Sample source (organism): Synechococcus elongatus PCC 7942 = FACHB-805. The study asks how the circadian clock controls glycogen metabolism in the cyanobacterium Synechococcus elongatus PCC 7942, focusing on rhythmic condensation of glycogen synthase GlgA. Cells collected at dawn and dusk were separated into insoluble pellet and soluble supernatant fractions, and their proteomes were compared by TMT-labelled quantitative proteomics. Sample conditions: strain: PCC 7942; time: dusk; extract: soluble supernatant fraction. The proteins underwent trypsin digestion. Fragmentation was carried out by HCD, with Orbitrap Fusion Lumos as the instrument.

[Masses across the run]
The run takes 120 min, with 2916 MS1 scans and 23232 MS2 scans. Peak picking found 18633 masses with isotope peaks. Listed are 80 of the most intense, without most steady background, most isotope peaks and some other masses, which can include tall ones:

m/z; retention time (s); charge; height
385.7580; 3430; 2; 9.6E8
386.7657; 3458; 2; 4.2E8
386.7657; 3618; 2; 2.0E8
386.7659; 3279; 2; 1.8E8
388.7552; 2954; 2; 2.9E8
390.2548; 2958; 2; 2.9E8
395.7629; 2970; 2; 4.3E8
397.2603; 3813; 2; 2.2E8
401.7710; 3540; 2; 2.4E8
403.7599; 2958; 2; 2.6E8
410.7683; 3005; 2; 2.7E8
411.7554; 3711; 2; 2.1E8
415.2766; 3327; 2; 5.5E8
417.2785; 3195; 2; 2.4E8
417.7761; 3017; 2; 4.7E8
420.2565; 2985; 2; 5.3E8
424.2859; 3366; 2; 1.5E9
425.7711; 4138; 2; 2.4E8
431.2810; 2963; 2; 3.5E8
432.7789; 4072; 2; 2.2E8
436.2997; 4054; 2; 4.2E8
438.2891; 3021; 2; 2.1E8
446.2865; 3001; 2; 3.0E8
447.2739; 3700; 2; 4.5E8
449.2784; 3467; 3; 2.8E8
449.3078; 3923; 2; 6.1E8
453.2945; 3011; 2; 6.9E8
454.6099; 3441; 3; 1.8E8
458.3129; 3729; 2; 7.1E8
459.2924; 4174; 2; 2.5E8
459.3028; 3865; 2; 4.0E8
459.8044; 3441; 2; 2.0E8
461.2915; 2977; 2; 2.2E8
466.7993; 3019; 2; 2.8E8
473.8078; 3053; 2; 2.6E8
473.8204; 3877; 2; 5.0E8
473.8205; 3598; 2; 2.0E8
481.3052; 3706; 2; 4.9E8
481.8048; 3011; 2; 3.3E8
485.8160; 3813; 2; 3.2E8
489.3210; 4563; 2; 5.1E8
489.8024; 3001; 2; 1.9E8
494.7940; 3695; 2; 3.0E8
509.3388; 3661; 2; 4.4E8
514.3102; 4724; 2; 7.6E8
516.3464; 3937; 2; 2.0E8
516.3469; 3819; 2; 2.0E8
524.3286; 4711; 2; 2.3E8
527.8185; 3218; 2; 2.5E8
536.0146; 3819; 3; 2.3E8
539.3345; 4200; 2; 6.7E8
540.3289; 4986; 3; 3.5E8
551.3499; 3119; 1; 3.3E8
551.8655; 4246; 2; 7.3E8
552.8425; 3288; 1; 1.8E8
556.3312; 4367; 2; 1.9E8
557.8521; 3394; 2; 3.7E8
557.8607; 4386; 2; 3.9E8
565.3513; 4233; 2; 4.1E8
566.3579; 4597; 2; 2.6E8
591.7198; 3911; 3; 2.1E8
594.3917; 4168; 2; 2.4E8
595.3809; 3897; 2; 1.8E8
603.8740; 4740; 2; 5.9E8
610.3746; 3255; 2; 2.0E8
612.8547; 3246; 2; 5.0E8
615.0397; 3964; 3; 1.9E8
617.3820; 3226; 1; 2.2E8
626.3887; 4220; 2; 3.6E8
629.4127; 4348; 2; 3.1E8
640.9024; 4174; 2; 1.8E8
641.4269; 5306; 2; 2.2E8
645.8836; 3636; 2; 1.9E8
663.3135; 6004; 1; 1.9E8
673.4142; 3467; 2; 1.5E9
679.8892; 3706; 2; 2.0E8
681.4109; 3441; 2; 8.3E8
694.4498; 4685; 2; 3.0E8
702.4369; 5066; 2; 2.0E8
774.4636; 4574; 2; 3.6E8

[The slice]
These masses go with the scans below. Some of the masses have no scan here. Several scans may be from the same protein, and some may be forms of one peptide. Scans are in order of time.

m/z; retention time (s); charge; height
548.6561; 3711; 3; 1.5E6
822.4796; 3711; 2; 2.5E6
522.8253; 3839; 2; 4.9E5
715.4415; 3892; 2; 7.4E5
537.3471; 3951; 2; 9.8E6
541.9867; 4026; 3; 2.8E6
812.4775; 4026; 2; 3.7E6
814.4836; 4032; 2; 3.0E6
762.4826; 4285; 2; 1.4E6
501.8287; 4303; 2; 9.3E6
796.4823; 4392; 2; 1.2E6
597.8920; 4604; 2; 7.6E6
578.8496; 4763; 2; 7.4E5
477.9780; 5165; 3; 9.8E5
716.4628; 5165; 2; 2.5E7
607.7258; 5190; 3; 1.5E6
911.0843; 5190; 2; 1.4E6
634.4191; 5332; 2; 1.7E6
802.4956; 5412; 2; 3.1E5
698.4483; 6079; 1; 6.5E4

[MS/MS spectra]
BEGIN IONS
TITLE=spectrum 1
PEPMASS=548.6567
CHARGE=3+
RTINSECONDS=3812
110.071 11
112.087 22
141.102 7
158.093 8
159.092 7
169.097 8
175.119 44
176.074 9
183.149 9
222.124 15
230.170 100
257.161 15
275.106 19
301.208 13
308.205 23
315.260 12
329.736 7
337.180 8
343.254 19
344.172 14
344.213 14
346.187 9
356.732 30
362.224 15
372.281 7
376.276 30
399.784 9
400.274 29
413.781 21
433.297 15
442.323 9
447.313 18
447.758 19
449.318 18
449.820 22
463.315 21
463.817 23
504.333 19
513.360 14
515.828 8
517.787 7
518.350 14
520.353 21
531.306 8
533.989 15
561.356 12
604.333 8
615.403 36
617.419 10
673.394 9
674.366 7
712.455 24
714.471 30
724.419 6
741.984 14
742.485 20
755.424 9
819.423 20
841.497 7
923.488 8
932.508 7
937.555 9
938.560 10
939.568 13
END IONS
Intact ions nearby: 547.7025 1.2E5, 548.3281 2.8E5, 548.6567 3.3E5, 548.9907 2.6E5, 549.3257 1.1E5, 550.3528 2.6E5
Proposed peptide: [+229.1629]-LM[+15.9949]NSQLPPAAK[+229.1629]
Conf.: confident
From: ATPase (Synpcc7942_0260, Q31RM7)
Fragment matches:
230.17  tag ion
308.21  y_4(2+)
315.26  a_1
343.25  b_1
356.73  y_5(2+)
376.28  y_1
447.31  y_2
518.35  y_3
604.33  b_3
615.40  y_4
712.46  y_5
755.42  b_5-CH4SO
819.42  b_5
932.51  b_6

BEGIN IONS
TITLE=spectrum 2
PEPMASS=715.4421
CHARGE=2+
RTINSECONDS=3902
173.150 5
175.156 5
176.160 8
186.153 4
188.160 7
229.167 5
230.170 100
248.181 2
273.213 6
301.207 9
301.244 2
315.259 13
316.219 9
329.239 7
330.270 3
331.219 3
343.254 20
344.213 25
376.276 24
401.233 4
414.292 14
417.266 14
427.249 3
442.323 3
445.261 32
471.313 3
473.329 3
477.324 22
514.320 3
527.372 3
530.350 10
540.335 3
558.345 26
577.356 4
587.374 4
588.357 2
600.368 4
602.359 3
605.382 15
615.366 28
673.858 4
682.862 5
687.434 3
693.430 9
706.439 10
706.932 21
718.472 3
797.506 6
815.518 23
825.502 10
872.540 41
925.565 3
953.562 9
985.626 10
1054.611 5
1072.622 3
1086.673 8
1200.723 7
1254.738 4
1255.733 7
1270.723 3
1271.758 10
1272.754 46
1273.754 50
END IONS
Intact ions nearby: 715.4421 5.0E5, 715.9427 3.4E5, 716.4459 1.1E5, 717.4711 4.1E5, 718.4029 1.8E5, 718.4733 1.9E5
Proposed peptide: [+229.1629]-NTLGPLQTK[+229.1629]
Conf.: confident
From: DUF8166 domain-containing protein (Synpcc7942_0602, Q31QN5)
Fragment matches:
230.17  tag ion
316.22  a_1
344.21  b_1
376.28  y_1
417.27  a_2
427.25  b_2-H2O
445.26  b_2
477.32  y_2
530.35  a_3
540.34  b_3-H2O
558.35  b_3
587.37  y_3-H2O
588.36  y_3-NH3
605.38  y_3
615.37  b_4
706.44  p-H2O(2+)
706.93  p-NH3(2+)
718.47  y_4
797.51  y_5-H2O
815.52  y_5
825.50  b_6
872.54  y_6
925.57  a_7
953.56  b_7
985.63  y_7
1054.61  b_8
1086.67  y_8

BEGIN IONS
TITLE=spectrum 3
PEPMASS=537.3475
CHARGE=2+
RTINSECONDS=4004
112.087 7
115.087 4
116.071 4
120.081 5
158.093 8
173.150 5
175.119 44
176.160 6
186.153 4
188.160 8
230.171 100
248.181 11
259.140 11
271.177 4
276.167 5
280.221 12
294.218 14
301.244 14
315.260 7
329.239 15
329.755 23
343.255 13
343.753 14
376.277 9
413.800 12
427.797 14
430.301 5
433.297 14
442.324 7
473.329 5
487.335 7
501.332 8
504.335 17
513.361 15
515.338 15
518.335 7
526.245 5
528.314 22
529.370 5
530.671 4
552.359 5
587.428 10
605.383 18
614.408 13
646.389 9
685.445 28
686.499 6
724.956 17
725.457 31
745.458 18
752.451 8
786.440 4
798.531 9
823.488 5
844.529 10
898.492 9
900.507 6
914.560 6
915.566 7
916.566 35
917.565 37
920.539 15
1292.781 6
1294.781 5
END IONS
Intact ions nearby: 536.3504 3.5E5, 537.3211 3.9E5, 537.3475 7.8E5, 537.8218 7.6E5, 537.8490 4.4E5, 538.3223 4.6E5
Proposed peptide: [+229.1629]-VVSVALTR
Conf.: confident
From: Threonine synthase (Synpcc7942_1782, Q31MA7)
Fragment matches:
112.09  imm(R-NH3)
158.09  y_1-NH3
175.12  y_1
230.17  tag ion
259.14  y_2-NH3
271.18  y_5-H2O(2+)
276.17  y_2
301.24  a_1
329.24  b_1
515.34  b_3
614.41  b_4
646.39  y_6
685.45  b_5
745.46  y_7
798.53  b_6
Apparently also in the isolation window: [+229.1629]-K[+229.1629]VPAFTAGK[+229.1629]/3 at m/z 536.01, with y_1 376.28, y_2 433.30, y_3 504.34, y_4 605.38, b_2 686.50, y_5 752.45, y_6 823.49, y_7 920.54

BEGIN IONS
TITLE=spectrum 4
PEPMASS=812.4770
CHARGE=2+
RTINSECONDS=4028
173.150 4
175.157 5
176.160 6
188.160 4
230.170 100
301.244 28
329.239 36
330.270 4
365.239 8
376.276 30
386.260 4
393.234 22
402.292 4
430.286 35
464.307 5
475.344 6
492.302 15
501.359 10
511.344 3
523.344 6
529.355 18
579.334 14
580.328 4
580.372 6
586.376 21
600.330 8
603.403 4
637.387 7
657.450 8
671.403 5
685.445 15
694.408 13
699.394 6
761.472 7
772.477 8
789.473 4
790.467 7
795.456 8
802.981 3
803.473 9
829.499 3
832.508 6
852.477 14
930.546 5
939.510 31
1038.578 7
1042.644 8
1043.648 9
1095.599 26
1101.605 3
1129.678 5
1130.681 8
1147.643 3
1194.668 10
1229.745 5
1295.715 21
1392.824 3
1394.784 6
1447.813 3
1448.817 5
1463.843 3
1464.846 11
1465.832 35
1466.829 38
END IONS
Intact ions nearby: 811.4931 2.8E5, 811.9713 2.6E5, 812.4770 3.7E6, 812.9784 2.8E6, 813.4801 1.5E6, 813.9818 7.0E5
Proposed peptide: [+229.1629]-VTVGVSGTGGGFK[+229.1629]
Conf.: confident
From: Protein SphX (sphX, P39665)
Fragment matches:
230.17  tag ion
301.24  a_1
329.24  b_1
376.28  y_1
402.29  a_2
430.29  b_2
501.36  a_3
511.34  b_3-H2O
523.34  y_2
529.36  b_3
586.38  b_4
637.39  y_4
657.45  a_5
685.45  b_5
694.41  y_5
772.48  b_6
795.46  y_6
803.47  p-H2O(2+)
829.50  b_7
852.48  y_7
930.55  b_8
939.51  y_8
1038.58  y_9
1095.60  y_10
1101.61  b_11
1194.67  y_11
1295.72  y_12
Apparently also in the isolation window: [+229.1629]-YVSPIASAQVK[+229.1629]/2 at m/z 810.99, with y_2 475.34, b_2 492.30, b_3 579.33, y_3 603.40, y_5 761.47, b_5 789.47, y_6 832.51, y_8 1042.64, y_9 1129.68

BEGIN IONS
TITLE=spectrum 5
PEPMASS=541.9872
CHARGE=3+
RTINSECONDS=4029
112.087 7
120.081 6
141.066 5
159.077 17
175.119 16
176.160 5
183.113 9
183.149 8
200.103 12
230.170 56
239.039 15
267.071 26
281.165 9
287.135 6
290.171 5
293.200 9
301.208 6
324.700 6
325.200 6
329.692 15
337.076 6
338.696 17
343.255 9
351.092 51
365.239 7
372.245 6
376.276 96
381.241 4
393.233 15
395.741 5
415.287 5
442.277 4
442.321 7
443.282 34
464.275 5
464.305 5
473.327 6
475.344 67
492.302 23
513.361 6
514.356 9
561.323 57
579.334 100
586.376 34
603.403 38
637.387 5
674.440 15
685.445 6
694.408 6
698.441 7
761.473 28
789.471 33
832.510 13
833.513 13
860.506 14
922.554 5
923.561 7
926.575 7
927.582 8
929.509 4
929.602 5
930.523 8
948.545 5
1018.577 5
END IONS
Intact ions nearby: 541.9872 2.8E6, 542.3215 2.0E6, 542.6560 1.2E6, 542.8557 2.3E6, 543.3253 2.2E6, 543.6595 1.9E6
Same neutral mass as scan 4, at another charge and at about the same time. The peaks in common include scan 4's b_4, b_5, y_1, y_4 and y_5.
Proposed peptide: [+229.1629]-VTVGVSGTGGGFK[+229.1629]
Conf.: probable
From: Protein SphX (sphX, P39665)
Fragment matches:
120.08  imm(F)
230.17  tag ion
376.28  y_1
586.38  b_4
637.39  y_4
685.45  b_5
694.41  y_5
Apparently also in the isolation window: [+229.1629]-YVSPIASAQVK[+229.1629]/3 at m/z 541.00, with y_2 475.34, b_2 492.30, b_3 579.33, y_3 603.40, y_4 674.44, y_5 761.47, b_5 789.47, y_6 832.51, b_6 860.51, b_8 1018.58

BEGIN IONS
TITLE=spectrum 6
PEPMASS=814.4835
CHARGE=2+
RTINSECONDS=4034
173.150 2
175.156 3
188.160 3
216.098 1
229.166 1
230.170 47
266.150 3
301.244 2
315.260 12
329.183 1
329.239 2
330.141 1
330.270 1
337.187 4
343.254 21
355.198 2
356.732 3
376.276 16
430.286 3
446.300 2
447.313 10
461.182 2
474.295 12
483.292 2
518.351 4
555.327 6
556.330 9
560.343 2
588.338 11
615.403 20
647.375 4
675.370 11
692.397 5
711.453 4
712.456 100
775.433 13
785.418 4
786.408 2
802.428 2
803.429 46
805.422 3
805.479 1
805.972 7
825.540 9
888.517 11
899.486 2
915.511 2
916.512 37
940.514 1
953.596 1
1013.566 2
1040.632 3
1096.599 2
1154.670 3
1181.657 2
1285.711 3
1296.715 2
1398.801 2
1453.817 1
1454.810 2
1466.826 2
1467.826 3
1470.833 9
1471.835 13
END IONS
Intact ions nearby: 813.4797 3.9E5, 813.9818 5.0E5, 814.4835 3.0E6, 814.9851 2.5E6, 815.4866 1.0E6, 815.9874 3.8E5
Against scan 1, the neutral mass is about 16.00 Da lighter. The peaks in common include scan 1's b_1, y_1, y_2, y_3, y_4, y_5 and y_5(2+). Shifted by that mass: that scan's b_3 to 588.34, b_5 to 803.43, b_6 to 916.51.
Proposed peptide: [+229.1629]-LMNSQLPPAAK[+229.1629]
Conf.: confident
From: ATPase (Synpcc7942_0260, Q31RM7)
Fragment matches:
216.10  internal SQ
230.17  tag ion
266.15  internal PPA
315.26  a_1
329.18  internal SQL
330.14  internal NSQ
337.19  internal PPAA
343.25  b_1
356.73  y_5(2+)
376.28  y_1
430.29  y_2-NH3
446.30  a_2
447.31  y_2
461.18  internal MNSQ
474.30  b_2
518.35  y_3
560.34  a_3
588.34  b_3
615.40  y_4
647.38  a_4
675.37  b_4
712.46  y_5
775.43  a_5
785.42  b_5-H2O
786.41  b_5-NH3
803.43  b_5
805.48  p-H2O(2+)
805.97  p-NH3(2+)
825.54  y_6
888.52  a_6
899.49  b_6-NH3
916.51  b_6
953.60  y_7
1013.57  b_7
1040.63  y_8
1154.67  y_9
1181.66  b_9
1285.71  y_10

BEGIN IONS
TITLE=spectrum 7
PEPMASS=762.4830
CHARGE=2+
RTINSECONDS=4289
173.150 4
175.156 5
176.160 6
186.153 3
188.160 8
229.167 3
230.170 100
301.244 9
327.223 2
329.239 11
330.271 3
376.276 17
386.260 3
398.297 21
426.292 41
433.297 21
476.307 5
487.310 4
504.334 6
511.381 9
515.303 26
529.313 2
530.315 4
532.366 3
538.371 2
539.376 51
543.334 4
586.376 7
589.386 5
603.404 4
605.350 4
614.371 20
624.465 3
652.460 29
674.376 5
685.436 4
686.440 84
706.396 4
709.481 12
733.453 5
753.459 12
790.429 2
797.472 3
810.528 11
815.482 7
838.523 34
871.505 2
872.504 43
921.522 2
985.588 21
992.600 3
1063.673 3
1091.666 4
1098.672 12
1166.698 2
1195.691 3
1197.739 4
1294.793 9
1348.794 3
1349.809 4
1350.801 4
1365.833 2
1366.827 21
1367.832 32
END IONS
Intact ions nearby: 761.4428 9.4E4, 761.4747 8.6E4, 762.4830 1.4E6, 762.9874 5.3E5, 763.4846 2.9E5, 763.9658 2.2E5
Proposed peptide: [+229.1629]-PVLIGEPGVGK[+229.1629]
Conf.: confident
From: ATPase (Synpcc7942_0260, Q31RM7) (or a close relative)
Fragment matches:
230.17  tag ion
327.22  b_1
376.28  y_1
398.30  a_2
426.29  b_2
433.30  y_2
511.38  a_3
532.37  y_3
539.38  b_3
589.39  y_4
624.47  a_4
652.46  b_4
686.44  y_5
709.48  b_5
797.47  y_6-H2O
810.53  a_6
815.48  y_6
838.52  b_6
872.50  y_7
985.59  y_8
992.60  b_8
1063.67  a_9
1091.67  b_9
1098.67  y_9
1197.74  y_10

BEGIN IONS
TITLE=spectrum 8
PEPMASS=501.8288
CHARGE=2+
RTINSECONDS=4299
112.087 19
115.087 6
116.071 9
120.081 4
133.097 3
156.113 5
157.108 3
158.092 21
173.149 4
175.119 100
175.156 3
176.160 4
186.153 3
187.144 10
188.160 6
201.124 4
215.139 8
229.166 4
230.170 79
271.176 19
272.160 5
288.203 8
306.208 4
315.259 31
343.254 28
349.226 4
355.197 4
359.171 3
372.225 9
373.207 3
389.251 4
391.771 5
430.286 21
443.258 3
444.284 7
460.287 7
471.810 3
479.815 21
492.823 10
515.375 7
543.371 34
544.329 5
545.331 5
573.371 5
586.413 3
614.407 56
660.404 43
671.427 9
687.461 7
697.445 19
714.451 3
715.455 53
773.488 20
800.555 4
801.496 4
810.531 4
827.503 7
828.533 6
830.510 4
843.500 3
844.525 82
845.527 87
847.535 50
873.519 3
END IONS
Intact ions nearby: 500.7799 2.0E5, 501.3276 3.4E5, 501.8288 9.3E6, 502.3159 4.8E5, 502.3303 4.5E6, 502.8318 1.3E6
Proposed peptide: [+229.1629]-ISLATLR
Conf.: confident
From: Zinc metalloprotease (Synpcc7942_2181, Q31L58)
Fragment matches:
112.09  imm(R-NH3)
157.11  y_1-H2O
158.09  y_1-NH3
175.12  y_1
187.14  internal TL-CO
201.12  internal SL
215.14  internal TL
230.17  tag ion
271.18  y_2-NH3
272.16  internal SLA
288.20  y_2
315.26  a_1
343.25  b_1
372.23  y_3-NH3
373.21  internal SLAT
389.25  y_3
430.29  b_2
443.26  y_4-NH3
460.29  y_4
492.82  p-H2O(2+)
515.38  a_3
543.37  b_3
573.37  y_5
586.41  a_4
614.41  b_4
660.40  y_6
687.46  a_5
697.45  b_5-H2O
715.46  b_5
800.56  a_6
810.53  b_6-H2O
828.53  b_6

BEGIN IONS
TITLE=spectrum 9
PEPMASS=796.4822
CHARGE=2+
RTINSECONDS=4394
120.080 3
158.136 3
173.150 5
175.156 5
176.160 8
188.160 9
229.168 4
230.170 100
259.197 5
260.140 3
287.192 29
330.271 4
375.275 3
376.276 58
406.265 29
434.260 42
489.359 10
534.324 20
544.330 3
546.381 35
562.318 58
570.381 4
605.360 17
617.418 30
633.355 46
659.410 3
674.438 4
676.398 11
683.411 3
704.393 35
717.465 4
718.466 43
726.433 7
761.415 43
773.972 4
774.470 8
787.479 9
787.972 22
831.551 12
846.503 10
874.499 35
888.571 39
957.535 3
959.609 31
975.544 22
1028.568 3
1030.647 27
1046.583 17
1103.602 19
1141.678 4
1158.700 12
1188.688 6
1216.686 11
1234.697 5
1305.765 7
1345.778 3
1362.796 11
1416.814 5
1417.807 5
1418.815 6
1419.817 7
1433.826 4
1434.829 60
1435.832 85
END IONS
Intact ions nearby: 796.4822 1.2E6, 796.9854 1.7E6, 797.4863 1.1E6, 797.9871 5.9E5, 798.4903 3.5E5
Proposed peptide: [+229.1629]-GFQAAGITAGLK[+229.1629]
Conf.: confident
From: Arginine biosynthesis bifunctional protein ArgJ (argJ, Q5MZY1)
Fragment matches:
120.08  imm(F)
230.17  tag ion
259.20  a_1
287.19  b_1
376.28  y_1
406.27  a_2
434.26  b_2
489.36  y_2
534.32  a_3
546.38  y_3
562.32  b_3
605.36  a_4
617.42  y_4
633.36  b_4
676.40  a_5
704.39  b_5
718.47  y_5
761.42  b_6
787.48  p-H2O(2+)
787.97  p-NH3(2+)
831.55  y_6
846.50  a_7
874.50  b_7
888.57  y_7
957.54  b_8-H2O
959.61  y_8
975.54  b_8
1028.57  b_9-H2O
1030.65  y_9
1046.58  b_9
1103.60  b_10
1141.68  y_10-NH3
1158.70  y_10
1188.69  a_11
1216.69  b_11
1305.77  y_11

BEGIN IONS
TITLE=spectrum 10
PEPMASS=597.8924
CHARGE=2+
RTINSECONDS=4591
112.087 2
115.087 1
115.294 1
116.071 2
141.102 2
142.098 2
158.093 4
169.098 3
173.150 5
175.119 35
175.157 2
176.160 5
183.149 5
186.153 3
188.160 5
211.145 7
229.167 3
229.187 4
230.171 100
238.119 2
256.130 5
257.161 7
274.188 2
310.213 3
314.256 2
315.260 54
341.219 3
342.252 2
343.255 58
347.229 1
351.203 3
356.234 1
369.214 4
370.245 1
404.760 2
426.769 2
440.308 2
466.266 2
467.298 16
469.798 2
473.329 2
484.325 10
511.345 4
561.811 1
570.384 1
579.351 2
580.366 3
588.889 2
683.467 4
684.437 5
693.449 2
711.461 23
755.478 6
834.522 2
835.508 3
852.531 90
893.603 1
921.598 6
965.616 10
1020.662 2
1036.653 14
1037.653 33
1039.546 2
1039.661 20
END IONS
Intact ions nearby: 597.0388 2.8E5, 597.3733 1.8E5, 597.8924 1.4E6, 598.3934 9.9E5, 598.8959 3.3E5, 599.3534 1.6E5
Proposed peptide: [+229.1629]-LPASLPLVR
Conf.: confident
From: histidine kinase (Synpcc7942_2282, Q31KV7)
Fragment matches:
112.09  imm(R-NH3)
141.10  internal PA-CO
158.09  y_1-NH3
169.10  internal PA
175.12  y_1
183.15  internal LP-CO
211.15  internal LP
230.17  tag ion
238.12  internal PAS-H2O
256.13  internal PAS
257.16  y_2-NH3
274.19  y_2
310.21  internal PLV
315.26  a_1
343.26  b_1
369.21  internal PASL
370.25  y_3-NH3
426.77  y_8(2+)
440.31  b_2
466.27  internal PASLP
467.30  y_4-NH3
484.33  y_4
511.35  b_3
579.35  internal PASLPL
580.37  b_4-H2O
588.89  p-H2O(2+)
683.47  a_5
684.44  y_6
693.45  b_5-H2O
711.46  b_5
755.48  y_7
834.52  y_8-H2O
835.51  y_8-NH3
852.53  y_8
893.60  a_7
921.60  b_7
1020.66  b_8

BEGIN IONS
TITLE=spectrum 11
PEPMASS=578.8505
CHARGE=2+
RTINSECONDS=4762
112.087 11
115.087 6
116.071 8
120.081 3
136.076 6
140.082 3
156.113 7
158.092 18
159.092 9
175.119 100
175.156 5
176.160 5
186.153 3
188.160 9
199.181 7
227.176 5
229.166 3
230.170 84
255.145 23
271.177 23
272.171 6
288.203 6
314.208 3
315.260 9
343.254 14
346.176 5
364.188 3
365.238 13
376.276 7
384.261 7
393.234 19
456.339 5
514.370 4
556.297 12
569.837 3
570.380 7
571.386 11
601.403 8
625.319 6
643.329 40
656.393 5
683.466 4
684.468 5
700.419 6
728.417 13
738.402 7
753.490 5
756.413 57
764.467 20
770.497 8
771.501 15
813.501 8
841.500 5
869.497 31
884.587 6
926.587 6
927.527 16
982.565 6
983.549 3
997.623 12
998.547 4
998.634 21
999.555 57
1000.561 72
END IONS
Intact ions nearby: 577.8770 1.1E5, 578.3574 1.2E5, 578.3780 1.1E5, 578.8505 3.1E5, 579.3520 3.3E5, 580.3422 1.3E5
Proposed peptide: [+229.1629]-YYSLLLR
Conf.: confident
From: DUF8166 domain-containing protein (Synpcc7942_0602, Q31QN5)
Fragment matches:
112.09  imm(R-NH3)
136.08  imm(Y)
158.09  y_1-NH3
175.12  y_1
199.18  internal LL-CO
227.18  internal LL
230.17  tag ion
271.18  y_2-NH3
288.20  y_2
314.21  internal SLL
346.18  internal YSL-H2O
364.19  internal YSL
365.24  a_1
384.26  y_3-NH3
393.23  b_1
514.37  y_4
556.30  b_2
601.40  y_5
625.32  b_3-H2O
643.33  b_3
728.42  a_4
738.40  b_4-H2O
756.41  b_4
764.47  y_6
841.50  a_5
869.50  b_5

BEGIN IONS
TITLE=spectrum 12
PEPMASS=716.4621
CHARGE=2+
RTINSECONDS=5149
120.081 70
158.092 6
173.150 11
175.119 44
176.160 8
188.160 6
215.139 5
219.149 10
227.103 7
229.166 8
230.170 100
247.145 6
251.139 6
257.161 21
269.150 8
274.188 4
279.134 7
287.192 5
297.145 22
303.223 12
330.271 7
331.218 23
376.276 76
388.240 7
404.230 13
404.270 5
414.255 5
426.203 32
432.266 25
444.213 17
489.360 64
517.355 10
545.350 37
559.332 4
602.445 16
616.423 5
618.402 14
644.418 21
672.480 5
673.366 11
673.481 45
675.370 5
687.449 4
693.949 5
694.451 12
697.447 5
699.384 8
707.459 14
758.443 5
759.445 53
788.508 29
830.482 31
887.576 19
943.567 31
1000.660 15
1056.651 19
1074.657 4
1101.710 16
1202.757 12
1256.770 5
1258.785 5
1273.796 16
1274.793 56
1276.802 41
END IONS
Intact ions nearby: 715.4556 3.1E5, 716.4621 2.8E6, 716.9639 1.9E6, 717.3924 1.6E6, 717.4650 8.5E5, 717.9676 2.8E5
Proposed peptide: [+229.1629]-TTLVDALLK[+229.1629]
Conf.: confident
From: Large ribosomal subunit assembly factor BipA (bipA, Q31N14)
Fragment matches:
215.14  internal TL
230.17  tag ion
303.22  a_1
331.22  b_1
376.28  y_1
404.27  a_2
414.26  b_2-H2O
432.27  b_2
489.36  y_2
517.36  a_3
545.35  b_3
602.45  y_3
616.42  a_4
644.42  b_4
673.48  y_4
707.46  p-H2O(2+)
759.45  b_5
788.51  y_5
830.48  b_6
887.58  y_6
943.57  b_7
1000.66  y_7
1056.65  b_8
1101.71  y_8

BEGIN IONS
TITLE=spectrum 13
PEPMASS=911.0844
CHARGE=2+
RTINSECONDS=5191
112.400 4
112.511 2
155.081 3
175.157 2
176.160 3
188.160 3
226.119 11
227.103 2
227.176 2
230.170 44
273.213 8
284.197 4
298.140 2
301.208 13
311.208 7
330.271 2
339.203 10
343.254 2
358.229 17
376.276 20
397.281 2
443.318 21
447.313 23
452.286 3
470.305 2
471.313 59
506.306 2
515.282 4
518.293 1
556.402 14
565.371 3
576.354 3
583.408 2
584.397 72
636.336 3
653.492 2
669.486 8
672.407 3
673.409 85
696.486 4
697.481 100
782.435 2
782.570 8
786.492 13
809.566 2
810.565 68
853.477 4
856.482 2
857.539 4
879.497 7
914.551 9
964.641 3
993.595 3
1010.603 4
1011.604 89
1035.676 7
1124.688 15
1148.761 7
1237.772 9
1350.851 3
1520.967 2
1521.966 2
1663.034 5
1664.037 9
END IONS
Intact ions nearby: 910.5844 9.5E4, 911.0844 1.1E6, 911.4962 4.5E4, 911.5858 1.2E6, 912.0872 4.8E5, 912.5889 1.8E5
Proposed peptide: [+229.1629]-AGLILLPGALPEAK[+229.1629]
Conf.: confident
From: Uncharacterized protein (Synpcc7942_0130, Q31S07)
Fragment matches:
155.08  internal PG
226.12  internal PGA
227.10  internal PE
227.18  internal LI
230.17  tag ion
273.21  a_1
284.20  internal GLI
298.14  internal PEA
301.21  b_1
339.20  internal LPGA
358.23  b_2
376.28  y_1
397.28  internal GLIL
443.32  a_3
447.31  y_2
471.31  b_3
506.31  y_8(2+)
556.40  a_4
576.35  y_3
584.40  b_4
669.49  a_5
673.41  y_4
697.48  b_5
782.57  a_6
786.49  y_5
810.57  b_6
914.55  y_7
964.64  b_8
993.60  y_8-H2O
1011.60  y_8
1035.68  b_9
1124.69  y_9
1148.76  b_10
1237.77  y_10
1350.85  y_11
1520.97  y_13
1521.97  y_13+i

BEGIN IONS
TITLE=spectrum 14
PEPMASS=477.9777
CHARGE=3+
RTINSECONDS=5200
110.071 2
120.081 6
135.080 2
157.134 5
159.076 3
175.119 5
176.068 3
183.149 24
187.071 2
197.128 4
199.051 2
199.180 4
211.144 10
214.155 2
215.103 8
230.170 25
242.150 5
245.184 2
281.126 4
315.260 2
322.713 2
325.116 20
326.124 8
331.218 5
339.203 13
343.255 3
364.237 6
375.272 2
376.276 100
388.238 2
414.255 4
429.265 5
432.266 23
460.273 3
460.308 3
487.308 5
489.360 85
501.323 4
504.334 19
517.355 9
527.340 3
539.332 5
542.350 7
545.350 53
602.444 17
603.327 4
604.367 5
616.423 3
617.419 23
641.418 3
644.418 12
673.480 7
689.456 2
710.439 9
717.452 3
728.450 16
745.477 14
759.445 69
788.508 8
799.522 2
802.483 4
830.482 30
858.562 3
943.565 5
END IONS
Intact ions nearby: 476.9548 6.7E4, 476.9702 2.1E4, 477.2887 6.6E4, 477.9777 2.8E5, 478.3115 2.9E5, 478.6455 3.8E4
The same neutral mass as scan 12, at another charge. Shared peaks include that scan's b_5, b_6, b_7, y_1, y_2, y_3, y_4 and y_5.
Proposed peptide: [+229.1629]-TTLVDALLK[+229.1629]
Conf.: confident
From: Large ribosomal subunit assembly factor BipA (bipA, Q31N14)
Fragment matches:
159.08  internal DA-CO
187.07  internal DA
215.10  internal VD
230.17  tag ion
245.18  y_2(2+)
331.22  b_1
376.28  y_1
414.26  b_2-H2O
432.27  b_2
489.36  y_2
517.36  a_3
527.34  b_3-H2O
542.35  y_8-H2O(2+)
545.35  b_3
602.44  y_3
616.42  a_4
644.42  b_4
673.48  y_4
759.45  b_5
788.51  y_5
802.48  a_6
830.48  b_6
943.57  b_7

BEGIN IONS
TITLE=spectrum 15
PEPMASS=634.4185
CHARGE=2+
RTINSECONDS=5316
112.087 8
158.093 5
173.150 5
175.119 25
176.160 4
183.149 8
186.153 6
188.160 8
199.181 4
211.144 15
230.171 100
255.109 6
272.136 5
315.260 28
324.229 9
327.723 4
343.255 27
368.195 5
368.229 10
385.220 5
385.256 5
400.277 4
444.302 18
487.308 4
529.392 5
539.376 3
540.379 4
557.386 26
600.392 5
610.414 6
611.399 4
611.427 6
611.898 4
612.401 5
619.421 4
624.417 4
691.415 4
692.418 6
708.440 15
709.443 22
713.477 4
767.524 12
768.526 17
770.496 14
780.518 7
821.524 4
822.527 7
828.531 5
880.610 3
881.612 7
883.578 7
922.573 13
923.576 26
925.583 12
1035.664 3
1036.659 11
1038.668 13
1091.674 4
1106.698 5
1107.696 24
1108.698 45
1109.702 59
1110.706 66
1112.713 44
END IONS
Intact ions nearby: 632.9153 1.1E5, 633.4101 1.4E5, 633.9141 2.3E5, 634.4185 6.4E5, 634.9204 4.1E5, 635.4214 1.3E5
Proposed peptide: [+229.1629]-IGSILGIPLR
Conf.: confident
From: Zinc metalloprotease (Synpcc7942_2181, Q31L58)
Fragment matches:
112.09  imm(R-NH3)
158.09  y_1-NH3
175.12  y_1
230.17  tag ion
315.26  a_1
343.26  b_1
368.23  y_3-NH3
385.26  y_3
400.28  b_2
487.31  b_3
600.39  b_4
713.48  b_5
770.50  b_6
883.58  b_7
925.58  y_9

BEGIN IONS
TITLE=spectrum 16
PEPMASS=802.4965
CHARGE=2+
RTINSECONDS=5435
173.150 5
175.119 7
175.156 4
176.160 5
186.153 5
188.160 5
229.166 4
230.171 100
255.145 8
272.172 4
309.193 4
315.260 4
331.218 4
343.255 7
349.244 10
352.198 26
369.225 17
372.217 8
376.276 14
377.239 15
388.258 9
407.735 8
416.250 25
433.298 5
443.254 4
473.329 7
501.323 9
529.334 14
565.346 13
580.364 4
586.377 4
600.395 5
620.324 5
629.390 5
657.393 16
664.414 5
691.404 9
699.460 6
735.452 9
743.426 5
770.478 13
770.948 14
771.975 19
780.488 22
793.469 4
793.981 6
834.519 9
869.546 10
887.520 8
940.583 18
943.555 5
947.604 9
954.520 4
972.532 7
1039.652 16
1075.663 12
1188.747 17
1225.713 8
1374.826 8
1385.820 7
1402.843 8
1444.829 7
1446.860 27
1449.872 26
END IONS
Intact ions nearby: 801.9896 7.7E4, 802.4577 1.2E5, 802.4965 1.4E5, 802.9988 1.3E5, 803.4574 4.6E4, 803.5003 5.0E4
Proposed peptide: [+229.1629]-WLQLVAVPVPPR
Conf.: confident
From: Endoribonuclease YbeY (ybeY, Q31R85)
Fragment matches:
175.12  y_1
230.17  tag ion
255.15  y_2-NH3
272.17  y_2
352.20  y_3-NH3
369.23  y_3
388.26  a_1
416.25  b_1
529.33  b_2
565.35  y_5
657.39  b_3
664.41  y_6
735.45  y_7
770.48  b_4
793.98  p-NH3(2+)
834.52  y_8
869.55  b_5
940.58  b_6
947.60  y_9
1039.65  b_7
1075.66  y_10
1188.75  y_11

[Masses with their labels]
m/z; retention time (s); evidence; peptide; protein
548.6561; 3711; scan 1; [+229.1629]-LM[+15.9949]NSQLPPAAK[+229.1629]; ATPase (Q31RM7)
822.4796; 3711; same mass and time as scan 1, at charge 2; [+229.1629]-LM[+15.9949]NSQLPPAAK[+229.1629]; ATPase (Q31RM7)
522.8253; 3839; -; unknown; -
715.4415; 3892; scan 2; [+229.1629]-NTLGPLQTK[+229.1629]; DUF8166 domain-containing protein (Q31QN5)
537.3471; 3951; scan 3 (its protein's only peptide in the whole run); [+229.1629]-VVSVALTR; Threonine synthase (Q31MA7) (rests on one peptide)
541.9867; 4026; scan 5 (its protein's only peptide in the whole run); [+229.1629]-VTVGVSGTGGGFK[+229.1629]; sphX (rests on one peptide)
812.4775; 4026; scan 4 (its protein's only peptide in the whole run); [+229.1629]-VTVGVSGTGGGFK[+229.1629]; sphX (rests on one peptide)
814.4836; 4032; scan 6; [+229.1629]-LMNSQLPPAAK[+229.1629]; ATPase (Q31RM7)
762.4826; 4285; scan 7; [+229.1629]-PVLIGEPGVGK[+229.1629]; ATPase (Q31RM7) (or a close relative)
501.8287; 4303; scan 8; [+229.1629]-ISLATLR; Zinc metalloprotease (Q31L58)
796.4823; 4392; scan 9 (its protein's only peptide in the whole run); [+229.1629]-GFQAAGITAGLK[+229.1629]; argJ (rests on one peptide)
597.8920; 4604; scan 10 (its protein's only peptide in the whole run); [+229.1629]-LPASLPLVR; histidine kinase (Q31KV7) (rests on one peptide)
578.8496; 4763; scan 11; [+229.1629]-YYSLLLR; DUF8166 domain-containing protein (Q31QN5)
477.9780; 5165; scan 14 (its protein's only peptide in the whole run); [+229.1629]-TTLVDALLK[+229.1629]; bipA (rests on one peptide)
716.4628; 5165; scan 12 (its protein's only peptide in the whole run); [+229.1629]-TTLVDALLK[+229.1629]; bipA (rests on one peptide)
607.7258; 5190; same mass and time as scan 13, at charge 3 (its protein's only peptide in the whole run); [+229.1629]-AGLILLPGALPEAK[+229.1629]; Uncharacterized protein (Q31S07) (rests on one peptide)
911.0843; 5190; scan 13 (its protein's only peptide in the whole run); [+229.1629]-AGLILLPGALPEAK[+229.1629]; Uncharacterized protein (Q31S07) (rests on one peptide)
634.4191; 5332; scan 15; [+229.1629]-IGSILGIPLR; Zinc metalloprotease (Q31L58)
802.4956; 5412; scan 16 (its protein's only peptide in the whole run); [+229.1629]-WLQLVAVPVPPR; ybeY (rests on one peptide)
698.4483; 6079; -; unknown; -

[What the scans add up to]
- Scans 1, 6 and 7: 2 peptides of ATPase (Synpcc7942_0260, Q31RM7). These scans cover residues 203-213 and 403-413 of its 824 residues. 1 of the peptides could also come from a close relative.
- Scans 2 and 11: 2 peptides of DUF8166 domain-containing protein (Synpcc7942_0602, Q31QN5). These scans cover residues 146-152 and 194-202 of its 202 residues.
- Scans 8 and 15: 2 peptides of Zinc metalloprotease (Synpcc7942_2181, Q31L58). These scans cover residues 7-16 and 291-297 of its 403 residues.